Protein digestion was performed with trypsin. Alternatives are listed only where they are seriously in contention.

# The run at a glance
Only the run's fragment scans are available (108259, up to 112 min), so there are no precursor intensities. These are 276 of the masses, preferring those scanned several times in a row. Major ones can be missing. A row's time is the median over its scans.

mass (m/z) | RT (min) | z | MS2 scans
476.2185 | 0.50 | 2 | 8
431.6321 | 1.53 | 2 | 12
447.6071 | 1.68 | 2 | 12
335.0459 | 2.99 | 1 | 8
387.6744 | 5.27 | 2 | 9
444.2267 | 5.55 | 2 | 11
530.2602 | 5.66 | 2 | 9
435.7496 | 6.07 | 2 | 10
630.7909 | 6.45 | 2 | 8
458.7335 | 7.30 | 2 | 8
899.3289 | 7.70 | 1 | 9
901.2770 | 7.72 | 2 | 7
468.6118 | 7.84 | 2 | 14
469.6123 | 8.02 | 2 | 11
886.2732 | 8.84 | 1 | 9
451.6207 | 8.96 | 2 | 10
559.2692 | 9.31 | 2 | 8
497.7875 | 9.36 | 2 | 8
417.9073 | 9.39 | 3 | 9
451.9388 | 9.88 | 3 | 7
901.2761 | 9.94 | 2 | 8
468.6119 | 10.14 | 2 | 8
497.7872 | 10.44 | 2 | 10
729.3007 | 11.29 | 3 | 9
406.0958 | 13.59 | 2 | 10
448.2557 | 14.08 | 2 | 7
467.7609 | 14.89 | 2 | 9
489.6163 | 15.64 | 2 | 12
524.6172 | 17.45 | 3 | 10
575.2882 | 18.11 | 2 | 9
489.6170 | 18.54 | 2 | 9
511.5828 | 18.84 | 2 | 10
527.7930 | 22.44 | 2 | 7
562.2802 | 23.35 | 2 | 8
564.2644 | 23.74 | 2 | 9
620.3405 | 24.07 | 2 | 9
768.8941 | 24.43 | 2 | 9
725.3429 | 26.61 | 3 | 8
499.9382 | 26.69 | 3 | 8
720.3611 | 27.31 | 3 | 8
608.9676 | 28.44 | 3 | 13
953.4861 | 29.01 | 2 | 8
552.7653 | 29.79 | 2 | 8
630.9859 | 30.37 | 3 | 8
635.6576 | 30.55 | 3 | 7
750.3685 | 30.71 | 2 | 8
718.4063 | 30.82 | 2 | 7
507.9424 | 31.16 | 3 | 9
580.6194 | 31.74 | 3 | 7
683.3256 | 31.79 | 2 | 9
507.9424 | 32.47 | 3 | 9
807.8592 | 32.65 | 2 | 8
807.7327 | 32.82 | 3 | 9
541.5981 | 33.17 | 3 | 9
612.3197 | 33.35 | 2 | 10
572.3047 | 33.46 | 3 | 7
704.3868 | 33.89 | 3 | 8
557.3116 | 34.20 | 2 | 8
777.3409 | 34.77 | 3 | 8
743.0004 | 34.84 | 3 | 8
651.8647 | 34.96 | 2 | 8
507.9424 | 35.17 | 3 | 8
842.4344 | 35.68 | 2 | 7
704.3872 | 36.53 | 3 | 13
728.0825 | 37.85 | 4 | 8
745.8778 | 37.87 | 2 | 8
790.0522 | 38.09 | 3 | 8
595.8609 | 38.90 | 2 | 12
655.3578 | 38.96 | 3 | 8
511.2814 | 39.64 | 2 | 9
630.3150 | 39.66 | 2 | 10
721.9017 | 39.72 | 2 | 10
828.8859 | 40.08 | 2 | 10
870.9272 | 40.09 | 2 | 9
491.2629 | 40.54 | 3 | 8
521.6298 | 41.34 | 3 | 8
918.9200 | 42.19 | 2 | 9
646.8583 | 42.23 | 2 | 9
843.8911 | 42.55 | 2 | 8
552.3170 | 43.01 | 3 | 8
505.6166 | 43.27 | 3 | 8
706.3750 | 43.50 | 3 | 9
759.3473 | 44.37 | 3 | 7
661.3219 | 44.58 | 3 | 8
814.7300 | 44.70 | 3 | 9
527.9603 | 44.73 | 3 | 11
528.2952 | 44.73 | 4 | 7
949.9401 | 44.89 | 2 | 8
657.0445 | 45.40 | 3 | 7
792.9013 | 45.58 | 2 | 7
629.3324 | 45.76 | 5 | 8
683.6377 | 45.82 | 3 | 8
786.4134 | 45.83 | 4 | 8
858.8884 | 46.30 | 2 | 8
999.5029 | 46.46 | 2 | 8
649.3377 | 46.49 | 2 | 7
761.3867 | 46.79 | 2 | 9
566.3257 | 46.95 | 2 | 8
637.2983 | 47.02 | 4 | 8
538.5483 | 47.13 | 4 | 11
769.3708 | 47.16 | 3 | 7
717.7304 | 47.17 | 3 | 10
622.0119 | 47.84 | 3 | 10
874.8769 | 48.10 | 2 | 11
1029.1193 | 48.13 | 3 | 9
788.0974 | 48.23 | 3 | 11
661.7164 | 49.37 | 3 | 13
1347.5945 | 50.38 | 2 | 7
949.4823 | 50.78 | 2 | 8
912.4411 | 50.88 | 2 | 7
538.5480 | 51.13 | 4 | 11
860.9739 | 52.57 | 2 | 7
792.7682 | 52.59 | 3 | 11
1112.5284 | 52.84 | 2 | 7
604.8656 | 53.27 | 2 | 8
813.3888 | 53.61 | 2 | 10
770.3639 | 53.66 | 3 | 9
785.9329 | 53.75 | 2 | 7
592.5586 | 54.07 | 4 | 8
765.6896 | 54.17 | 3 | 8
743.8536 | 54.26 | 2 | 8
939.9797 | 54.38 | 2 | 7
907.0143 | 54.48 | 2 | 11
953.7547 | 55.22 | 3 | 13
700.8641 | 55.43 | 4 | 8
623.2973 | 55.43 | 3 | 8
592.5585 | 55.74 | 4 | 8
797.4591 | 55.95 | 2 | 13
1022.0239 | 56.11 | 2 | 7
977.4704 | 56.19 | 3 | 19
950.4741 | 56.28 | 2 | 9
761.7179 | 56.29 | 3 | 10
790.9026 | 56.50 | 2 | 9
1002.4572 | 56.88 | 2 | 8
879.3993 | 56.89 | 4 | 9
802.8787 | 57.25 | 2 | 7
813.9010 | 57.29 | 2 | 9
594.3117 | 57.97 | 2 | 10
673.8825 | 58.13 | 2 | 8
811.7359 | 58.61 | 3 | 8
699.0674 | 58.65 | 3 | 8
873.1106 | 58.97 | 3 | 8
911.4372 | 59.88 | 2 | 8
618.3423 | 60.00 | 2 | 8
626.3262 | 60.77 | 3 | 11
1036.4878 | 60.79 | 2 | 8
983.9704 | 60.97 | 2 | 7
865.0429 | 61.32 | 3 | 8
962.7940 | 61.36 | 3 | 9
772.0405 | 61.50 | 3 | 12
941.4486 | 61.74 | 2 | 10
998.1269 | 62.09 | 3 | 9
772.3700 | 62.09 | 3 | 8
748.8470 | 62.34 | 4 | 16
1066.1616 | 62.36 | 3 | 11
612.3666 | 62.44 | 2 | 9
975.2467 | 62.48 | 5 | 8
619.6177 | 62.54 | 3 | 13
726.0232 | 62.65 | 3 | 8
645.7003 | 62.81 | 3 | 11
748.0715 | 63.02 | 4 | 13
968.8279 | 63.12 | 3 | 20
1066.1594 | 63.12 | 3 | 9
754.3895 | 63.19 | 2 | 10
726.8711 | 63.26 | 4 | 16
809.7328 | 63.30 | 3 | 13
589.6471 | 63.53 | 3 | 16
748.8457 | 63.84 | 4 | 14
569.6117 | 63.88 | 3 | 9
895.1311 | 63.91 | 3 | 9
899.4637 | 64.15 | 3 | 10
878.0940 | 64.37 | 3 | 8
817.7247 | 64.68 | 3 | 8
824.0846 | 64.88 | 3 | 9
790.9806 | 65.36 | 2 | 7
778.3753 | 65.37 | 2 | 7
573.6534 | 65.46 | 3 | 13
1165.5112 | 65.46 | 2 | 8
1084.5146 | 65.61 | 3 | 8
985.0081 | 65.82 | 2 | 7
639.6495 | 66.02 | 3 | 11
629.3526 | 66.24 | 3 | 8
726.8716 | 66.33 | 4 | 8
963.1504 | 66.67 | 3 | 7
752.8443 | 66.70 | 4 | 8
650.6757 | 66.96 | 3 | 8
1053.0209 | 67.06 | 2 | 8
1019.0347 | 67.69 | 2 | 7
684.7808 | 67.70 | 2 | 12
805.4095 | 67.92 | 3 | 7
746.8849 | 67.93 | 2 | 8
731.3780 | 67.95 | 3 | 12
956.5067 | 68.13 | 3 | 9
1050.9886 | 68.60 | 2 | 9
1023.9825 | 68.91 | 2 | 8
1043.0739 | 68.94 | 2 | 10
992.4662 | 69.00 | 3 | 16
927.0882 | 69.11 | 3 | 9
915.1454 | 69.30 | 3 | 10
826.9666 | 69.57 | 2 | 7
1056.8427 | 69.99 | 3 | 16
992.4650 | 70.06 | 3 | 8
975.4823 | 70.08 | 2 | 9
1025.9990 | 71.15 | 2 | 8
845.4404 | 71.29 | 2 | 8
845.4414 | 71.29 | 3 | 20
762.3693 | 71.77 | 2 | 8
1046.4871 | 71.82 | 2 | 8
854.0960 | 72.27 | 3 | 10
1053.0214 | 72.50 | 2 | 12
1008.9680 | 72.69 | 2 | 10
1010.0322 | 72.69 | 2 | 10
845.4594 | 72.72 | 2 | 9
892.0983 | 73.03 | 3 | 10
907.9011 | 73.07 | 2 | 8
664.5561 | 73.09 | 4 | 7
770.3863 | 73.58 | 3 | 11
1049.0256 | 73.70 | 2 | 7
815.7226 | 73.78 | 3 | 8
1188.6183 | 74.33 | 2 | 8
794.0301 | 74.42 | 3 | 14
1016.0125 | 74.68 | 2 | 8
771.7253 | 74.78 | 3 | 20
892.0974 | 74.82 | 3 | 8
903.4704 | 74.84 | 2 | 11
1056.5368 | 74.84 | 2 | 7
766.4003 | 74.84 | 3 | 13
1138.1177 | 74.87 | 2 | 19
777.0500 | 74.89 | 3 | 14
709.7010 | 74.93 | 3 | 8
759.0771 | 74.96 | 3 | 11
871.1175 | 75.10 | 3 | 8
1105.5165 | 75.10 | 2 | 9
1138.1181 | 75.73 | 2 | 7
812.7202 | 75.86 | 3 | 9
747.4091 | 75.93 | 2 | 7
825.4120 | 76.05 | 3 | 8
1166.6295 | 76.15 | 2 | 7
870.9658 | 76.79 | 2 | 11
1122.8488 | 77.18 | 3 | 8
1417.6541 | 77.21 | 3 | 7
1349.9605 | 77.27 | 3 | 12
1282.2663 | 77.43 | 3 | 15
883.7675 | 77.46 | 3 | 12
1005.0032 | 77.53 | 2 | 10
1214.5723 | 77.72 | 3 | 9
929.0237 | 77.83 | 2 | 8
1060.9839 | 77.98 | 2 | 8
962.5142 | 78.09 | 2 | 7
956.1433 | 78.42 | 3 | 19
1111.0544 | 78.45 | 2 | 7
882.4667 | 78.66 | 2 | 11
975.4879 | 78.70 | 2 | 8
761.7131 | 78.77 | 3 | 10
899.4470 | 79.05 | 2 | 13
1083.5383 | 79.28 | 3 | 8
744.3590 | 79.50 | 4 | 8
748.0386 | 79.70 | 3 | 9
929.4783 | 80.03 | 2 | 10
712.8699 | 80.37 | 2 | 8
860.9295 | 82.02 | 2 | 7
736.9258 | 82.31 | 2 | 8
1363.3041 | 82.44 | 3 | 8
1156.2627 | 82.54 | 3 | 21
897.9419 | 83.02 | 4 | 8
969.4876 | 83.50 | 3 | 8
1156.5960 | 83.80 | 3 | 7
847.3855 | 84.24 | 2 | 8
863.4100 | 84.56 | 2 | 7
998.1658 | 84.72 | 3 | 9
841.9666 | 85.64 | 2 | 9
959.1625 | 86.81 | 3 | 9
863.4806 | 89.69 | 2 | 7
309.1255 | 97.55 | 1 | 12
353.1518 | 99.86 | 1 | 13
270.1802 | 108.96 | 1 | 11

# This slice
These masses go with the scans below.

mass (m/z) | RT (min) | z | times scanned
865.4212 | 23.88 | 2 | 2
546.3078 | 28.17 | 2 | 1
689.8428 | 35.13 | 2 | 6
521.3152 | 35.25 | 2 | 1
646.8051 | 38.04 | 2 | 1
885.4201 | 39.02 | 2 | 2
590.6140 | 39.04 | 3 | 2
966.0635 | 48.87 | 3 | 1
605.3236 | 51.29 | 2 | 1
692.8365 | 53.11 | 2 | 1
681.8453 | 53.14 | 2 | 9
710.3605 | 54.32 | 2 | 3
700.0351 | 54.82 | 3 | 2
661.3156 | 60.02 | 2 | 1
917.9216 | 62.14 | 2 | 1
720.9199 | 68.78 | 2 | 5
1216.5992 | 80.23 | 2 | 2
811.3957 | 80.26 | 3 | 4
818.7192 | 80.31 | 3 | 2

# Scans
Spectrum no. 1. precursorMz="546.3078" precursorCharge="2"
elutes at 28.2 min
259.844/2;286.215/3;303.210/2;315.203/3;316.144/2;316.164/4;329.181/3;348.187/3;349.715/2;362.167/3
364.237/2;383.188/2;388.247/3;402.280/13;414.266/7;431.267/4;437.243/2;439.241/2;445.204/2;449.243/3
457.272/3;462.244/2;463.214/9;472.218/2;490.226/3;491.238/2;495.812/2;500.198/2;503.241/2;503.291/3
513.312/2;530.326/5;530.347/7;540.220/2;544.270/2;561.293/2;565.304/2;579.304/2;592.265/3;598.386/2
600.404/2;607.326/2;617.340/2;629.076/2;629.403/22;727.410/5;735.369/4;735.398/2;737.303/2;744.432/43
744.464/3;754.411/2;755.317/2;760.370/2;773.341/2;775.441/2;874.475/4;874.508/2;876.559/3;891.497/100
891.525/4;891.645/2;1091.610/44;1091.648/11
Candidates, best first:
1. SIFDVQVKR	0.70
2. SLFDVQVKR	0.25
These differ only by I and L, which have the same mass.
Labelled peaks, assuming the first:
303.210 y2
315.203 y5^2+
348.187 b3
362.167 int FDV
402.280 y3
437.243 y7-18^2+
445.204 b4-18
463.214 b4
490.226 int FDVQ
513.312 y4-17
530.347 y4
544.270 b5-18
629.403 y5
727.410 y6-17
744.432 y6
874.475 y7-17
891.497 y7
1091.610 precursor

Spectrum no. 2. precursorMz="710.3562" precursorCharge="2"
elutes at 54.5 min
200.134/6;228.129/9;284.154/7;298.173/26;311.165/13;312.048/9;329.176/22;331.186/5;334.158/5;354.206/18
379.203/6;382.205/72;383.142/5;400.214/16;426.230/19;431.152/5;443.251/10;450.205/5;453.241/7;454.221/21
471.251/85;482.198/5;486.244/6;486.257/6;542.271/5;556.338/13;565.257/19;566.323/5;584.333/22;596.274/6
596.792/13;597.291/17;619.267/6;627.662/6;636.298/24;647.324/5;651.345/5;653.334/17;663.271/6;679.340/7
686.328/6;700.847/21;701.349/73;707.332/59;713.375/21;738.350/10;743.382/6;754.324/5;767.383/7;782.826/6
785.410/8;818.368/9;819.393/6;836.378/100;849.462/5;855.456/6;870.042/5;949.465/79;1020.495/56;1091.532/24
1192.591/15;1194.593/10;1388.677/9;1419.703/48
Candidates, best first:
1. [Carbamidomethyl]-GLTAAIEAADAMTK	0.65
2. another sequence or form	0.35
Labelled peaks:
200.134 a2
228.129 b2
311.165 b3-18
329.176 b3
379.203 y3
382.205 b4-18
400.214 b4
453.241 b5-18
471.251 b5
556.338 a6
565.257 y5
566.323 b6-18
584.333 b6
596.792 y12^2+
597.291 y12^2+ isotope
619.267 y6-17
636.298 y6
653.334 y13^2+
701.349 precursor-18^2+
707.332 y7
713.375 b7
818.368 y8-18
836.378 y8
855.456 b9
949.465 y9
1020.495 y10
1091.532 y11
1192.591 y12
1419.703 precursor

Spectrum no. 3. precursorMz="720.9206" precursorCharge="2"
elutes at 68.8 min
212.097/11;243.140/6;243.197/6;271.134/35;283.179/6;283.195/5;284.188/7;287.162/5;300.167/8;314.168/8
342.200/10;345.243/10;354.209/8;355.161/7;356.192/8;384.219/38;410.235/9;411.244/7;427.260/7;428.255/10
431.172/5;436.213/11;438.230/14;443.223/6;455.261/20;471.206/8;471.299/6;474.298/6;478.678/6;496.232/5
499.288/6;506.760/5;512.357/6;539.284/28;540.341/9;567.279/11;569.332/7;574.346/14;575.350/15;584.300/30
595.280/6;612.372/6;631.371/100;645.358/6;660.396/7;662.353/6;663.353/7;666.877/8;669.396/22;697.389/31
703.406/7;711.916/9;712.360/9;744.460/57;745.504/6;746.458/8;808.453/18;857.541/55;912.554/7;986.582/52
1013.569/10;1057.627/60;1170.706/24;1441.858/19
Candidates, best first:
1. NGVLAELIGTGAVVK	0.99
Labelled peaks:
243.140 a3
271.134 b3
314.168 int LAE
345.243 y3
384.219 b4
427.260 a5
438.230 b5-17
455.261 b5
567.279 b6-17
574.346 y6
584.300 b6
631.371 y7
697.389 b7
711.916 precursor-18^2+
744.460 y8
857.541 y9
986.582 y10
1057.627 y11
1170.706 y12

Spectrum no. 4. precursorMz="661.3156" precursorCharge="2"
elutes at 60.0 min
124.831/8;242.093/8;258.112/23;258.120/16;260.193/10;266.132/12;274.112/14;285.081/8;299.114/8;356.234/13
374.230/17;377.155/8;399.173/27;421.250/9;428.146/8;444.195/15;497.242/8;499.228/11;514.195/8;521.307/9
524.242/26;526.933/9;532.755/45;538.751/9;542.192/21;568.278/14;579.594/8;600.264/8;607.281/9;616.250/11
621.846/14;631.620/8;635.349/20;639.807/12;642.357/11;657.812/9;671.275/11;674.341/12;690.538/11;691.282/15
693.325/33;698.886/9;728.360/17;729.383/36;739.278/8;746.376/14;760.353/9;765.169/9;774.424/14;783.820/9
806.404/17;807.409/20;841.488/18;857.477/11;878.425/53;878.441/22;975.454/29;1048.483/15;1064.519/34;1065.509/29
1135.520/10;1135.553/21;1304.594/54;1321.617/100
Candidates, best first:
1. WAWDQNFNIK	0.99
Labelled peaks:
258.120 b2
260.193 y2
444.195 b3
521.307 y4
524.242 y8-17^2+
532.755 y8^2+
568.278 y9^2+
635.349 y5
746.376 y6-17
878.441 y7
1064.519 y8
1135.553 y9

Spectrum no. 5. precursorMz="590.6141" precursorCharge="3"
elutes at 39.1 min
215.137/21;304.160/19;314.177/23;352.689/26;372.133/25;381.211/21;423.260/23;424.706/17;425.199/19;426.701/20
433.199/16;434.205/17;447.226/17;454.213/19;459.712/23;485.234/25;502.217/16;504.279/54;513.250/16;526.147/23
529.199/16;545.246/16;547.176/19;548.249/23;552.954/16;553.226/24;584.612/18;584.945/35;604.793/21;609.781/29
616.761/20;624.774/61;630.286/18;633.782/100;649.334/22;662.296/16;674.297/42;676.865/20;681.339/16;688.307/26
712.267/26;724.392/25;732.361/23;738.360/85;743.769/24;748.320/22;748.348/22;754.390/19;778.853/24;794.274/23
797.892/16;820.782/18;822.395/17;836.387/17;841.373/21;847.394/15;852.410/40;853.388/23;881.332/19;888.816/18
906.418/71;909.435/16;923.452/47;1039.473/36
Candidates, best first:
1. VKFEPMDANGEELYK	0.99
Labelled peaks:
423.260 y3
426.701 y7^2+
459.712 b8^2+
504.279 b4
545.246 b10^2+
584.612 precursor-18^3+
584.945 precursor-17^3+
609.781 b11^2+
624.774 y11-18^2+
633.782 y11^2+
674.297 b12^2+
681.339 y5
732.361 b6
738.360 y6
847.394 b7
852.410 y7
906.418 y8-17
923.452 y8

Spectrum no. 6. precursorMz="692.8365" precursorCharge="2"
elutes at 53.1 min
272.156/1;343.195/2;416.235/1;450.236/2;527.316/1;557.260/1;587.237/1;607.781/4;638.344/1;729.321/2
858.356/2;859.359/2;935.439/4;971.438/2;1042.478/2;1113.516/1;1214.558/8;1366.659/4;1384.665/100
Candidates, best first: no peptide assigned

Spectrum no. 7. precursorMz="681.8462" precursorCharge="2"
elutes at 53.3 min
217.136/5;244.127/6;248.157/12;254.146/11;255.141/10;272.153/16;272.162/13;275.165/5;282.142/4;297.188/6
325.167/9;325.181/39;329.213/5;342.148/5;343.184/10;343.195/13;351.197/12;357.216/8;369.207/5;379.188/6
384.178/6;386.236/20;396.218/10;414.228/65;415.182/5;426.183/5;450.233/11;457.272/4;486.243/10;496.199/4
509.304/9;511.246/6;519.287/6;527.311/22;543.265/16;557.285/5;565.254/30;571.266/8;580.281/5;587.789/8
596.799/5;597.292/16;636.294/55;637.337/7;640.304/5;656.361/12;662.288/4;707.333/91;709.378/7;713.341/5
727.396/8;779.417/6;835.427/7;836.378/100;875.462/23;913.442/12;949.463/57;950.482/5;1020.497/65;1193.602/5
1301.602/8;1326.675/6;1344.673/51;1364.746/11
Candidates, best first:
1. GLTAAIEAADAMTK	0.99
Labelled peaks:
244.127 int TAA
248.157 y2
254.146 b3-18
272.162 b3
325.181 b4-18
343.195 b4
386.236 a5
396.218 b5-18
414.228 b5
450.233 y4
509.304 b6-18
527.311 b6
565.254 y5
587.789 y12-18^2+
596.799 y12^2+
636.294 y6
656.361 b7
707.333 y7
709.378 b8-18
727.396 b8
836.378 y8
913.442 b10
949.463 y9
1020.497 y10

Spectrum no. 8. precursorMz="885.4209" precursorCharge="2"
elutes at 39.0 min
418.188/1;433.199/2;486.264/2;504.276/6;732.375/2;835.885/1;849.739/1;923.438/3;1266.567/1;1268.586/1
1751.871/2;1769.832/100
The same neutral mass as scan 5, at another charge and at about the same time. The peaks in common include that scan's b4, b6 and y8.
Candidates, best first:
1. VKFEPMDANGEELYK	0.90
Labelled peaks:
418.188 y7-17^2+
486.264 b4-18
504.276 b4
732.375 b6
835.885 y14^2+
923.438 y8
1266.567 y11
1769.832 precursor

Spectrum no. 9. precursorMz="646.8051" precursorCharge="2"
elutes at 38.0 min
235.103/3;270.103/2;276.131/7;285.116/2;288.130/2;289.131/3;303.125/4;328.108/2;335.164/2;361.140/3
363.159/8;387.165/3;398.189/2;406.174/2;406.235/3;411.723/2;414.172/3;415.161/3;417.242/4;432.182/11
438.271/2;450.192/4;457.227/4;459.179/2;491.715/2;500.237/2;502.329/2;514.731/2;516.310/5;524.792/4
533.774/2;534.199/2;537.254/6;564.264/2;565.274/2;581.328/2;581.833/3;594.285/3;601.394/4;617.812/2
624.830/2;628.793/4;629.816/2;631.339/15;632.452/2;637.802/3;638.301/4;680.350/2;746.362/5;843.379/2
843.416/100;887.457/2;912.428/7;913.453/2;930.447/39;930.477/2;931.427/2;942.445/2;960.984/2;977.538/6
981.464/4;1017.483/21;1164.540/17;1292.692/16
Candidates, best first:
1. GAFSSPDDVLER	0.99
Labelled peaks:
276.131 b3
363.159 b4
417.242 y3
432.182 b5-18
450.192 b5
457.227 int DVLE
500.237 y9-18^2+
516.310 y4
631.339 y5
637.802 precursor-18^2+
638.301 precursor-17^2+
746.362 y6
843.416 y7
912.428 y8-18
930.447 y8
1017.483 y9
1164.540 y10

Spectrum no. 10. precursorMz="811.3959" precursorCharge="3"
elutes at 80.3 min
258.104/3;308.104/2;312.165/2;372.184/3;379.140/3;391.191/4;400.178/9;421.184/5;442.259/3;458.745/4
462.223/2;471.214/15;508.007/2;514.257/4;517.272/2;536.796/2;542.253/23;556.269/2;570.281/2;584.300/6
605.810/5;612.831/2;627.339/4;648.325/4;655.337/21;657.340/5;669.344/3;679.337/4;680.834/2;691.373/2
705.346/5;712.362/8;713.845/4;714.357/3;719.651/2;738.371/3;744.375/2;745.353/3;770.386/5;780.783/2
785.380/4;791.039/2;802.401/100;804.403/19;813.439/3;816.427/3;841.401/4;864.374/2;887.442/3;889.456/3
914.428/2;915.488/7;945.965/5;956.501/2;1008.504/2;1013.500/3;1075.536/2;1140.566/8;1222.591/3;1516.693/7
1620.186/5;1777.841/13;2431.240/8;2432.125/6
Candidates, best first:
1. AADAAAAIGEGLQAFC[Carbamidomethyl]IPGSVADTR	0.99
Labelled peaks:
258.104 b3
308.104 int FC[Carbamidomethyl]
372.184 a5
379.140 int AFC[Carbamidomethyl]
391.191 y3
400.178 b5
421.184 int FC[Carbamidomethyl]I
462.223 y4
471.214 b6
514.257 a7
542.253 b7
627.339 a8
648.325 y6
655.337 b8
705.346 y7
712.362 b9
785.380 y8-17
802.401 y8
841.401 b10
915.488 y9
945.965 y18^2+
1008.504 y20-17^2+
1222.591 y11
1777.841 y17

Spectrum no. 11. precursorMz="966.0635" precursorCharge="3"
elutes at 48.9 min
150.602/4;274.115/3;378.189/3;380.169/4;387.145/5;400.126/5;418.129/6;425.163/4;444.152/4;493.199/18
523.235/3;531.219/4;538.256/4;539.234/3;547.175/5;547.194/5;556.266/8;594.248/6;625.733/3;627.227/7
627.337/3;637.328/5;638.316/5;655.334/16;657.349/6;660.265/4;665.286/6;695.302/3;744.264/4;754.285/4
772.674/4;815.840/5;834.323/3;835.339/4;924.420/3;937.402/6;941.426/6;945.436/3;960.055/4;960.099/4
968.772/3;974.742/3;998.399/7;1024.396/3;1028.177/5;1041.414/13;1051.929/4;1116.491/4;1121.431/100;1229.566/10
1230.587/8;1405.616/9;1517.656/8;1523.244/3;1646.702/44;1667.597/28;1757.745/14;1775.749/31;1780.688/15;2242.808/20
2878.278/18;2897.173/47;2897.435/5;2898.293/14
Candidates, best first:
1. EAGANLVC[Carbamidomethyl]DSVIC[Carbamidomethyl]QEEPDDEATDAC[Carbamidomethyl]K	0.99
Labelled peaks:
387.145 int QEE
493.199 y4
531.219 int IC[Carbamidomethyl]QE
538.256 b6-18
539.234 b6-17
547.175 int C[Carbamidomethyl]QEE
556.266 b6
594.248 y5
625.733 y11^2+
627.337 a7
637.328 b7-18
638.316 b7-17
655.334 b7
665.286 y6
754.285 y13^2+
960.055 precursor-18^3+
1024.396 y9
1041.414 y18^2+
1116.491 b11
1121.431 y10
1229.566 b12
1517.656 b14
1646.702 b15
1667.597 y14
1757.745 b16-18
1775.749 b16
1780.688 y15

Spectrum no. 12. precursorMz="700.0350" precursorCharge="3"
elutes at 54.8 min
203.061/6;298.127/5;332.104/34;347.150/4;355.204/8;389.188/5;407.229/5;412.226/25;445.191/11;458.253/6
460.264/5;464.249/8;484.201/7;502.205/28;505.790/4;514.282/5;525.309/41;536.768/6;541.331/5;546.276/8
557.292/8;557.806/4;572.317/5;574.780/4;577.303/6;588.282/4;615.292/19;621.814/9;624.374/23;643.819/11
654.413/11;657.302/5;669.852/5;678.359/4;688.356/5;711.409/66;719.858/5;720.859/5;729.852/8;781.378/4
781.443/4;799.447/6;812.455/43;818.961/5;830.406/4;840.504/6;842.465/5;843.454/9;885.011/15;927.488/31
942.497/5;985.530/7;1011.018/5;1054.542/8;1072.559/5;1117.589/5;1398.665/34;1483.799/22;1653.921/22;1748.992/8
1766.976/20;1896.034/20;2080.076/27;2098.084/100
Candidates, best first:
1. SDELGLKLESVDTSVLGHAK	0.99
Labelled peaks:
203.061 b2
332.104 b3
355.204 y3
412.226 y4
445.191 b4
464.249 y9^2+
484.201 b5-18
502.205 b5
525.309 y5
536.768 b10^2+
557.292 y11^2+
577.303 b11-18^2+
615.292 b6
621.814 y12^2+
624.374 y6
643.819 b12^2+
669.852 y13-17^2+
678.359 y13^2+
711.409 y7
812.455 y8
818.961 y16-17^2+
927.488 y9
985.530 b9
1054.542 b10-18
1072.559 b10
1483.799 y14
1653.921 y16
1748.992 y17-18
1766.976 y17
1896.034 y18
2098.084 precursor

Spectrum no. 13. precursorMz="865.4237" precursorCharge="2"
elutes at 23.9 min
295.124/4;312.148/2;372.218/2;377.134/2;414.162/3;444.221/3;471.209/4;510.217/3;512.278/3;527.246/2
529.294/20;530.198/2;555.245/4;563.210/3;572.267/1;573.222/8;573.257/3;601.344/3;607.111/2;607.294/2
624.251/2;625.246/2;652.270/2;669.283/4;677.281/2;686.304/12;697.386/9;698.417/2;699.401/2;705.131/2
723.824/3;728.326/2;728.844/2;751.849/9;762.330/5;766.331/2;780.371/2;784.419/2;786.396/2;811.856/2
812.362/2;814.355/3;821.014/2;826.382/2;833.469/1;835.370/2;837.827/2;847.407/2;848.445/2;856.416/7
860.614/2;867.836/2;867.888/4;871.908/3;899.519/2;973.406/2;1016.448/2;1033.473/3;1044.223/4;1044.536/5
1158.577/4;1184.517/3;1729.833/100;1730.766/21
Candidates, best first:
1. LNTNENPYSPAPGVEK	0.90
Labelled peaks:
529.294 y5
555.245 b5-17
572.267 b5
669.283 b6-17
686.304 b6
697.386 y7
766.331 b7-17
784.419 y8
856.416 precursor-18^2+
1044.536 y10
1158.577 y11
1184.517 b11-17
1729.833 precursor

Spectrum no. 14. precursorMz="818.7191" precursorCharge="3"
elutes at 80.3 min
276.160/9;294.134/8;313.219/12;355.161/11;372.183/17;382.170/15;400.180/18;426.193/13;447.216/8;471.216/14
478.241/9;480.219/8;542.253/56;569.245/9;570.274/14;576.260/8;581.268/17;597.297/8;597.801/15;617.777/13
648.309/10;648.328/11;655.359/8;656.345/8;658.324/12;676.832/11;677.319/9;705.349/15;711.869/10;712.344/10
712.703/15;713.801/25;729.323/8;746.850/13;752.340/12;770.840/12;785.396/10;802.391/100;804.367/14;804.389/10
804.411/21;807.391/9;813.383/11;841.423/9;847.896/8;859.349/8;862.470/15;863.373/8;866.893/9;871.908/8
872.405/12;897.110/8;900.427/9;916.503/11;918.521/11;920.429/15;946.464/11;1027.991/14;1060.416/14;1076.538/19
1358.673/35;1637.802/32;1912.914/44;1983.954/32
Candidates, best first:
1. AADAAAAIGEGLQAFC[Carbamidomethyl]IPGSVADTR with a sodium ion in place of a proton (+21.982 Da) (unlocalised)	0.40
2. another sequence or form	0.60
Labelled peaks:
372.183 a5
382.170 b5-18
400.180 b5
471.216 b6
542.253 b7
648.328 y6
705.349 y7
802.391 y8
863.373 b10
871.908 y16^2+
872.405 y16^2+ isotope
900.427 y17^2+
1027.991 y20^2+
1912.914 y18
1983.954 y19

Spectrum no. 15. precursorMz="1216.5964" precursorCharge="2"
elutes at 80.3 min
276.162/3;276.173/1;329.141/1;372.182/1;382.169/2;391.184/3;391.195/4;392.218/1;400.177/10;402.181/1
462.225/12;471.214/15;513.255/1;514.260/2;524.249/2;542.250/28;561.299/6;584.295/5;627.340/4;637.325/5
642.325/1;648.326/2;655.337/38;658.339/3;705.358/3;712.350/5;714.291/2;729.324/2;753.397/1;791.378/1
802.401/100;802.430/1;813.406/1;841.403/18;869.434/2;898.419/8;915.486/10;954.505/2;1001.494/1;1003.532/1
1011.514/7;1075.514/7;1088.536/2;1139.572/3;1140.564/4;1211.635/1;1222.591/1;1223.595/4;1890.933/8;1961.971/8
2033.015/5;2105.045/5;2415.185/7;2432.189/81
The same neutral mass as scan 10, at another charge and at about the same time. The peaks in common include scan 10's b10, y3, y4, y6, y7, y8, y9 and y11.
Candidates, best first:
1. AADAAAAIGEGLQAFC[Carbamidomethyl]IPGSVADTR	0.99
Labelled peaks:
276.162 y2
329.141 b4
382.169 b5-18
391.195 y3
400.177 b5
462.225 y4
471.214 b6
514.260 a7
524.249 b7-18
542.250 b7
561.299 y5
627.340 a8
637.325 b8-18
648.326 y6
655.337 b8
705.358 y7
712.350 b9
802.401 y8
813.406 a10
841.403 b10
898.419 b11
915.486 y9
1011.514 b12
1075.514 y10
1139.572 b13
1222.591 y11
1890.933 y18
1961.971 y19
2033.015 y20
2432.189 precursor

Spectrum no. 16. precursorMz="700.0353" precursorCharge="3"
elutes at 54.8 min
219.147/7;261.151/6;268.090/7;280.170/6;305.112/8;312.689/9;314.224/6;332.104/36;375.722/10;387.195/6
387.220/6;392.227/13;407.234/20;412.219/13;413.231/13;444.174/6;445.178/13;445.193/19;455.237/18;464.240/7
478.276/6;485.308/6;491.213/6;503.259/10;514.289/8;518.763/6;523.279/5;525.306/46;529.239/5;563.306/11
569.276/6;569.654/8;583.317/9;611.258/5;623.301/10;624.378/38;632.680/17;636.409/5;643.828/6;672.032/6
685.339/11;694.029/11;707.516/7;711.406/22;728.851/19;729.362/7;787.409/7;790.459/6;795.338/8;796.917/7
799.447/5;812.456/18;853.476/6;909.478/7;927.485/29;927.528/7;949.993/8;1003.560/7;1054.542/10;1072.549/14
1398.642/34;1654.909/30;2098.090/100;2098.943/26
The same precursor as scan 12 and at about the same time. Recurring here: that scan's b12^2+, y4, y5, y6, y7, y8, y9 and y9^2+.
Candidates, best first:
1. SDELGLKLESVDTSVLGHAK	0.90
Labelled peaks:
312.689 y6^2+
332.104 b3
407.234 int VLGH
412.219 y4
445.193 b4
455.237 y9-18^2+
464.240 y9^2+
525.306 y5
624.378 y6
632.680 y18^3+
643.828 b12^2+
685.339 b13-18^2+
694.029 precursor-18^3+
711.406 y7
728.851 b14-18^2+
729.362 b14-17^2+
787.409 b15^2+
812.456 y8
909.478 y9-18
927.485 y9
1054.542 b10-18
1072.549 b10
2098.090 precursor

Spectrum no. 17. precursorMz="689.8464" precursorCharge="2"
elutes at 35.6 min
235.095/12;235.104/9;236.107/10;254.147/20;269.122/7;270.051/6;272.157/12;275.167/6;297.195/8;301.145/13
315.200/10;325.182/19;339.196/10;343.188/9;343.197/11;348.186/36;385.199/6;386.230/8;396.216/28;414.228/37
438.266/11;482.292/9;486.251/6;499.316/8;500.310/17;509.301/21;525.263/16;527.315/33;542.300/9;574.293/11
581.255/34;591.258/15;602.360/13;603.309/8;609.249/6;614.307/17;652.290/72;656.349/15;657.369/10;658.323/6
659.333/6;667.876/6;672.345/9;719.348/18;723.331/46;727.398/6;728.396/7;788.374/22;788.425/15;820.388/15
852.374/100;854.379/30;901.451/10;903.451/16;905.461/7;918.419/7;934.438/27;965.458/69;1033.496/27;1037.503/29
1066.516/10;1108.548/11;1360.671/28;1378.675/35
Compared with scan 7, the neutral mass is about 16.00 Da heavier. The peaks in common include scan 7's b3, b4, b5, b6, b7 and b8. Moved by the same mass: that scan's y5 to 581.255, y6 to 652.290, y7 to 723.331, y8 to 852.374, y9 to 965.458.
Candidates, best first:
1. GLTAAIEAADAM[Oxidation]TK	0.99
Labelled peaks:
254.147 b3-18
272.157 b3
315.200 a4
325.182 b4-18
343.197 b4
396.216 b5-18
414.228 b5
509.301 b6-18
527.315 b6
581.255 y5
652.290 y6
656.349 b7
659.333 y7-64
723.331 y7
727.398 b8
788.374 y8-64
852.374 y8
901.451 y9-64
965.458 y9
1378.675 precursor
Looks chimeric with: AYLVNTGWNGTGK [z=2] - y7 719.348, y8 820.388, y9 934.438, y10 1033.496

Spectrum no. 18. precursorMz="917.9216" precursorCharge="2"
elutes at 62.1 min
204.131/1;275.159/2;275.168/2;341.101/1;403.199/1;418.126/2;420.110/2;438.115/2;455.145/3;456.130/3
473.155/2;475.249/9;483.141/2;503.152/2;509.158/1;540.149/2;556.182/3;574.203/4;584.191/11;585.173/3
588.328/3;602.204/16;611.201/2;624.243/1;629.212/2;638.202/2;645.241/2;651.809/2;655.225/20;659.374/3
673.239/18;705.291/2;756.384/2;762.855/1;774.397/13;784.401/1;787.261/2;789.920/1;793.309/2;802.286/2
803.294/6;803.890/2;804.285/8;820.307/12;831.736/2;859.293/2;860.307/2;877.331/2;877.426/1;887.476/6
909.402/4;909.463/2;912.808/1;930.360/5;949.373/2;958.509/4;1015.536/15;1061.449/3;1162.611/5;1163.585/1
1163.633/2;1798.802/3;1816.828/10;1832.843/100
Candidates, best first:
1. ENDNEAFGAIDAIEAAGK	0.99
Labelled peaks:
204.131 y2
275.168 y3
455.145 b4-18
456.130 b4-17
473.155 b4
475.249 y5
584.191 b5-18
585.173 b5-17
588.328 y6
602.204 b5
645.241 a6
655.225 b6-18
659.374 y7
673.239 b6
756.384 y8-18
774.397 y8
802.286 b7-18
803.294 b7-17
820.307 b7
860.307 b8-17
877.331 b8
887.476 y9
909.402 precursor-17^2+
930.360 b9-18
958.509 y10
1015.536 y11
1061.449 b10
1162.611 y12

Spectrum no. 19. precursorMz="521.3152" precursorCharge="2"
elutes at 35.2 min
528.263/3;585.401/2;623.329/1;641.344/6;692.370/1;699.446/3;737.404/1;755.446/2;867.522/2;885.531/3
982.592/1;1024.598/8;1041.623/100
Candidates, best first:
1. RWNALLLR	0.90
Labelled peaks:
528.263 b4
585.401 y5
623.329 b5-18
641.344 b5
699.446 y6
737.404 b6-17
867.522 b7
885.531 y7
1041.623 precursor

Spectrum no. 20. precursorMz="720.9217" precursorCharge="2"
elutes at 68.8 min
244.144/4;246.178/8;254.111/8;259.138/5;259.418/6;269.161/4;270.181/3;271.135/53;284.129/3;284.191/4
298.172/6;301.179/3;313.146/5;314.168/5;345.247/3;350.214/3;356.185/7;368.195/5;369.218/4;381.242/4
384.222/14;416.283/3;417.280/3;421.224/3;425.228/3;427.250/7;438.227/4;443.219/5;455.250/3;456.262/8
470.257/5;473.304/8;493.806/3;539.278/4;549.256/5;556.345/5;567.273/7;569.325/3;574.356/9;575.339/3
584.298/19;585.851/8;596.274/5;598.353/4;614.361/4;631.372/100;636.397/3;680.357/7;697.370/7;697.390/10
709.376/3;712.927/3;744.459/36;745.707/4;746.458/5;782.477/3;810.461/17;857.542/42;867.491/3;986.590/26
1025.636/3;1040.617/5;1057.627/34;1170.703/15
The same precursor as scan 3 and at about the same time. Shared peaks include scan 3's y3, y6, y7, y8, y9, y10, y11 and y12.
Candidates, best first:
1. NGVLAELIGTGAVVK	0.99
Labelled peaks:
246.178 y2
254.111 b3-17
270.181 int GVL
271.135 b3
314.168 int LAE
345.247 y3
384.222 b4
416.283 y4
427.250 int LAEL
438.227 b5-17
455.250 b5
473.304 y5
493.806 y10^2+
556.345 y6-18
567.273 b6-17
574.356 y6
584.298 b6
585.851 y12^2+
614.361 y7-17
631.372 y7
680.357 b7-17
697.390 b7
744.459 y8
782.477 a8
810.461 b8
857.542 y9
867.491 b9
986.590 y10
1057.627 y11
1170.703 y12

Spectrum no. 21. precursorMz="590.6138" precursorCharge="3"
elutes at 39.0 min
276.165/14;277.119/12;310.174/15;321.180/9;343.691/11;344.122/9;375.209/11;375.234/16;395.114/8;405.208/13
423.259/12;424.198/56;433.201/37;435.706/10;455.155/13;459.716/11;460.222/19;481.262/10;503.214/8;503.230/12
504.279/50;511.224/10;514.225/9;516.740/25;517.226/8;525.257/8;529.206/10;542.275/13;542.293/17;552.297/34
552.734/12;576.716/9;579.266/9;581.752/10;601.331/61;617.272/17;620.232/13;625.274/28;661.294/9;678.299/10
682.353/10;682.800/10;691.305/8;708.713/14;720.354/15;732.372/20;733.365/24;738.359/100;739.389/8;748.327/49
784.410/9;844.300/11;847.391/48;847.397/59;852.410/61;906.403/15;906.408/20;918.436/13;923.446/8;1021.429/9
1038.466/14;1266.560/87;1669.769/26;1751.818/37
Same precursor as scan 5 and at about the same time. Recurring here: that scan's b4, b6, b7, b8^2+, y3, y6, y7 and y8.
Candidates, best first:
1. VKFEPMDANGEELYK	0.99
Labelled peaks:
277.119 int FE
310.174 y2
375.234 b3
405.208 int KFE
423.259 y3
424.198 b7^2+
459.716 b8^2+
504.279 b4
511.224 y9-17^2+
516.740 b9^2+
529.206 int PMDAN
552.297 y4
601.331 b5
625.274 y11-17^2+
720.354 y6-18
732.372 b6
738.359 y6
847.397 b7
852.410 y7
906.408 y8-17
918.436 b8
923.446 y8
1021.429 y9-17
1038.466 y9
1266.560 y11

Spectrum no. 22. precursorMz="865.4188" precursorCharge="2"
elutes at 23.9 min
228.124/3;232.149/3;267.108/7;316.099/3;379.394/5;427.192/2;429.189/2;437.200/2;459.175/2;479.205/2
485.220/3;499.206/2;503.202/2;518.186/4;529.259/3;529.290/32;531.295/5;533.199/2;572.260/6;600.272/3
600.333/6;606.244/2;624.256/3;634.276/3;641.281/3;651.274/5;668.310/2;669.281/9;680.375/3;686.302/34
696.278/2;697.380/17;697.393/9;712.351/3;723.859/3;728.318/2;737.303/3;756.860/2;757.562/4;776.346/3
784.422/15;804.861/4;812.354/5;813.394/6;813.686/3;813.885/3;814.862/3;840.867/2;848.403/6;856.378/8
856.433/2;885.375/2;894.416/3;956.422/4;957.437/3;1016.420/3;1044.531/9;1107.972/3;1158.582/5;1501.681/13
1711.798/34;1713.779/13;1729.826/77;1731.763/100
Same precursor as scan 13 and at about the same time. The peaks in common include scan 13's b5, b6, y5, y7, y8, y10 and y11.
Candidates, best first:
1. LNTNENPYSPAPGVEK	0.90
Labelled peaks:
529.290 y5
572.260 b5
600.333 y6
668.310 b6-18
669.281 b6-17
680.375 y7-17
686.302 b6
697.393 y7
784.422 y8
856.433 precursor-18^2+
1016.420 b9-17
1044.531 y10
1158.582 y11
1729.826 precursor

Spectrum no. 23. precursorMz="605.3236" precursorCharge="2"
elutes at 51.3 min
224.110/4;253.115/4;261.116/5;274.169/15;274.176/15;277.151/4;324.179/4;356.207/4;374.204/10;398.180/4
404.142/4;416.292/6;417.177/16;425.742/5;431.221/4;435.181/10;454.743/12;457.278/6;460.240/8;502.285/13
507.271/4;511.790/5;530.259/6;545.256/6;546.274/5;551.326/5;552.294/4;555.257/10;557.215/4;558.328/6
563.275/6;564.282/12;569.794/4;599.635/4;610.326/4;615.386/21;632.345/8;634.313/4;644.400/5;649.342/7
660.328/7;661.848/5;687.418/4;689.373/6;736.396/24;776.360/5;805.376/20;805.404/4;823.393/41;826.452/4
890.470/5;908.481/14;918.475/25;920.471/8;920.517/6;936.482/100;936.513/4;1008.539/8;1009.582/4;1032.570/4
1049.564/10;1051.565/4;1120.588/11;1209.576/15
Candidates, best first:
1. EASFKPYIIAA	0.99
Labelled peaks:
274.176 y3
277.151 int YI
374.204 int PYI
417.177 b4-18
435.181 b4
460.240 b8-17^2+
552.294 b10-17^2+
558.328 int PYIIA
563.275 b5
660.328 b6
805.376 b7-18
823.393 b7
908.481 a8
918.475 b8-18
936.482 b8
1009.582 y9
1049.564 b9
1120.588 b10

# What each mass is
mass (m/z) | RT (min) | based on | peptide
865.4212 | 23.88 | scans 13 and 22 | LNTNENPYSPAPGVEK
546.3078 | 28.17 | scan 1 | SIFDVQVKR (I or L uncertain)
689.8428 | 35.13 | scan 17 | GLTAAIEAADAM[Oxidation]TK
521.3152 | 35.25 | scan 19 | RWNALLLR
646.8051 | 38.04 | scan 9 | GAFSSPDDVLER
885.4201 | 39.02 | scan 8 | VKFEPMDANGEELYK
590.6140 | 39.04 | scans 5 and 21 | VKFEPMDANGEELYK
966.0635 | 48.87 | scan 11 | EAGANLVC[Carbamidomethyl]DSVIC[Carbamidomethyl]QEEPDDEATDAC[Carbamidomethyl]K
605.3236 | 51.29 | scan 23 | EASFKPYIIAA
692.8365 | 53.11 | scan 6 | unknown
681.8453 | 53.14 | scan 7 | GLTAAIEAADAMTK
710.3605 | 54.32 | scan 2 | [Carbamidomethyl]-GLTAAIEAADAMTK (uncertain)
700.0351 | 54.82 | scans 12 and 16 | SDELGLKLESVDTSVLGHAK
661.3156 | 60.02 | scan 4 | WAWDQNFNIK
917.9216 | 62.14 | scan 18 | ENDNEAFGAIDAIEAAGK
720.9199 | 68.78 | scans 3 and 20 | NGVLAELIGTGAVVK
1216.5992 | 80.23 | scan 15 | AADAAAAIGEGLQAFC[Carbamidomethyl]IPGSVADTR
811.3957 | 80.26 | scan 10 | AADAAAAIGEGLQAFC[Carbamidomethyl]IPGSVADTR
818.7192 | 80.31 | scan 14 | AADAAAAIGEGLQAFC[Carbamidomethyl]IPGSVADTR + a sodium ion in place of a proton (+21.982 Da) (site open) (only a guess)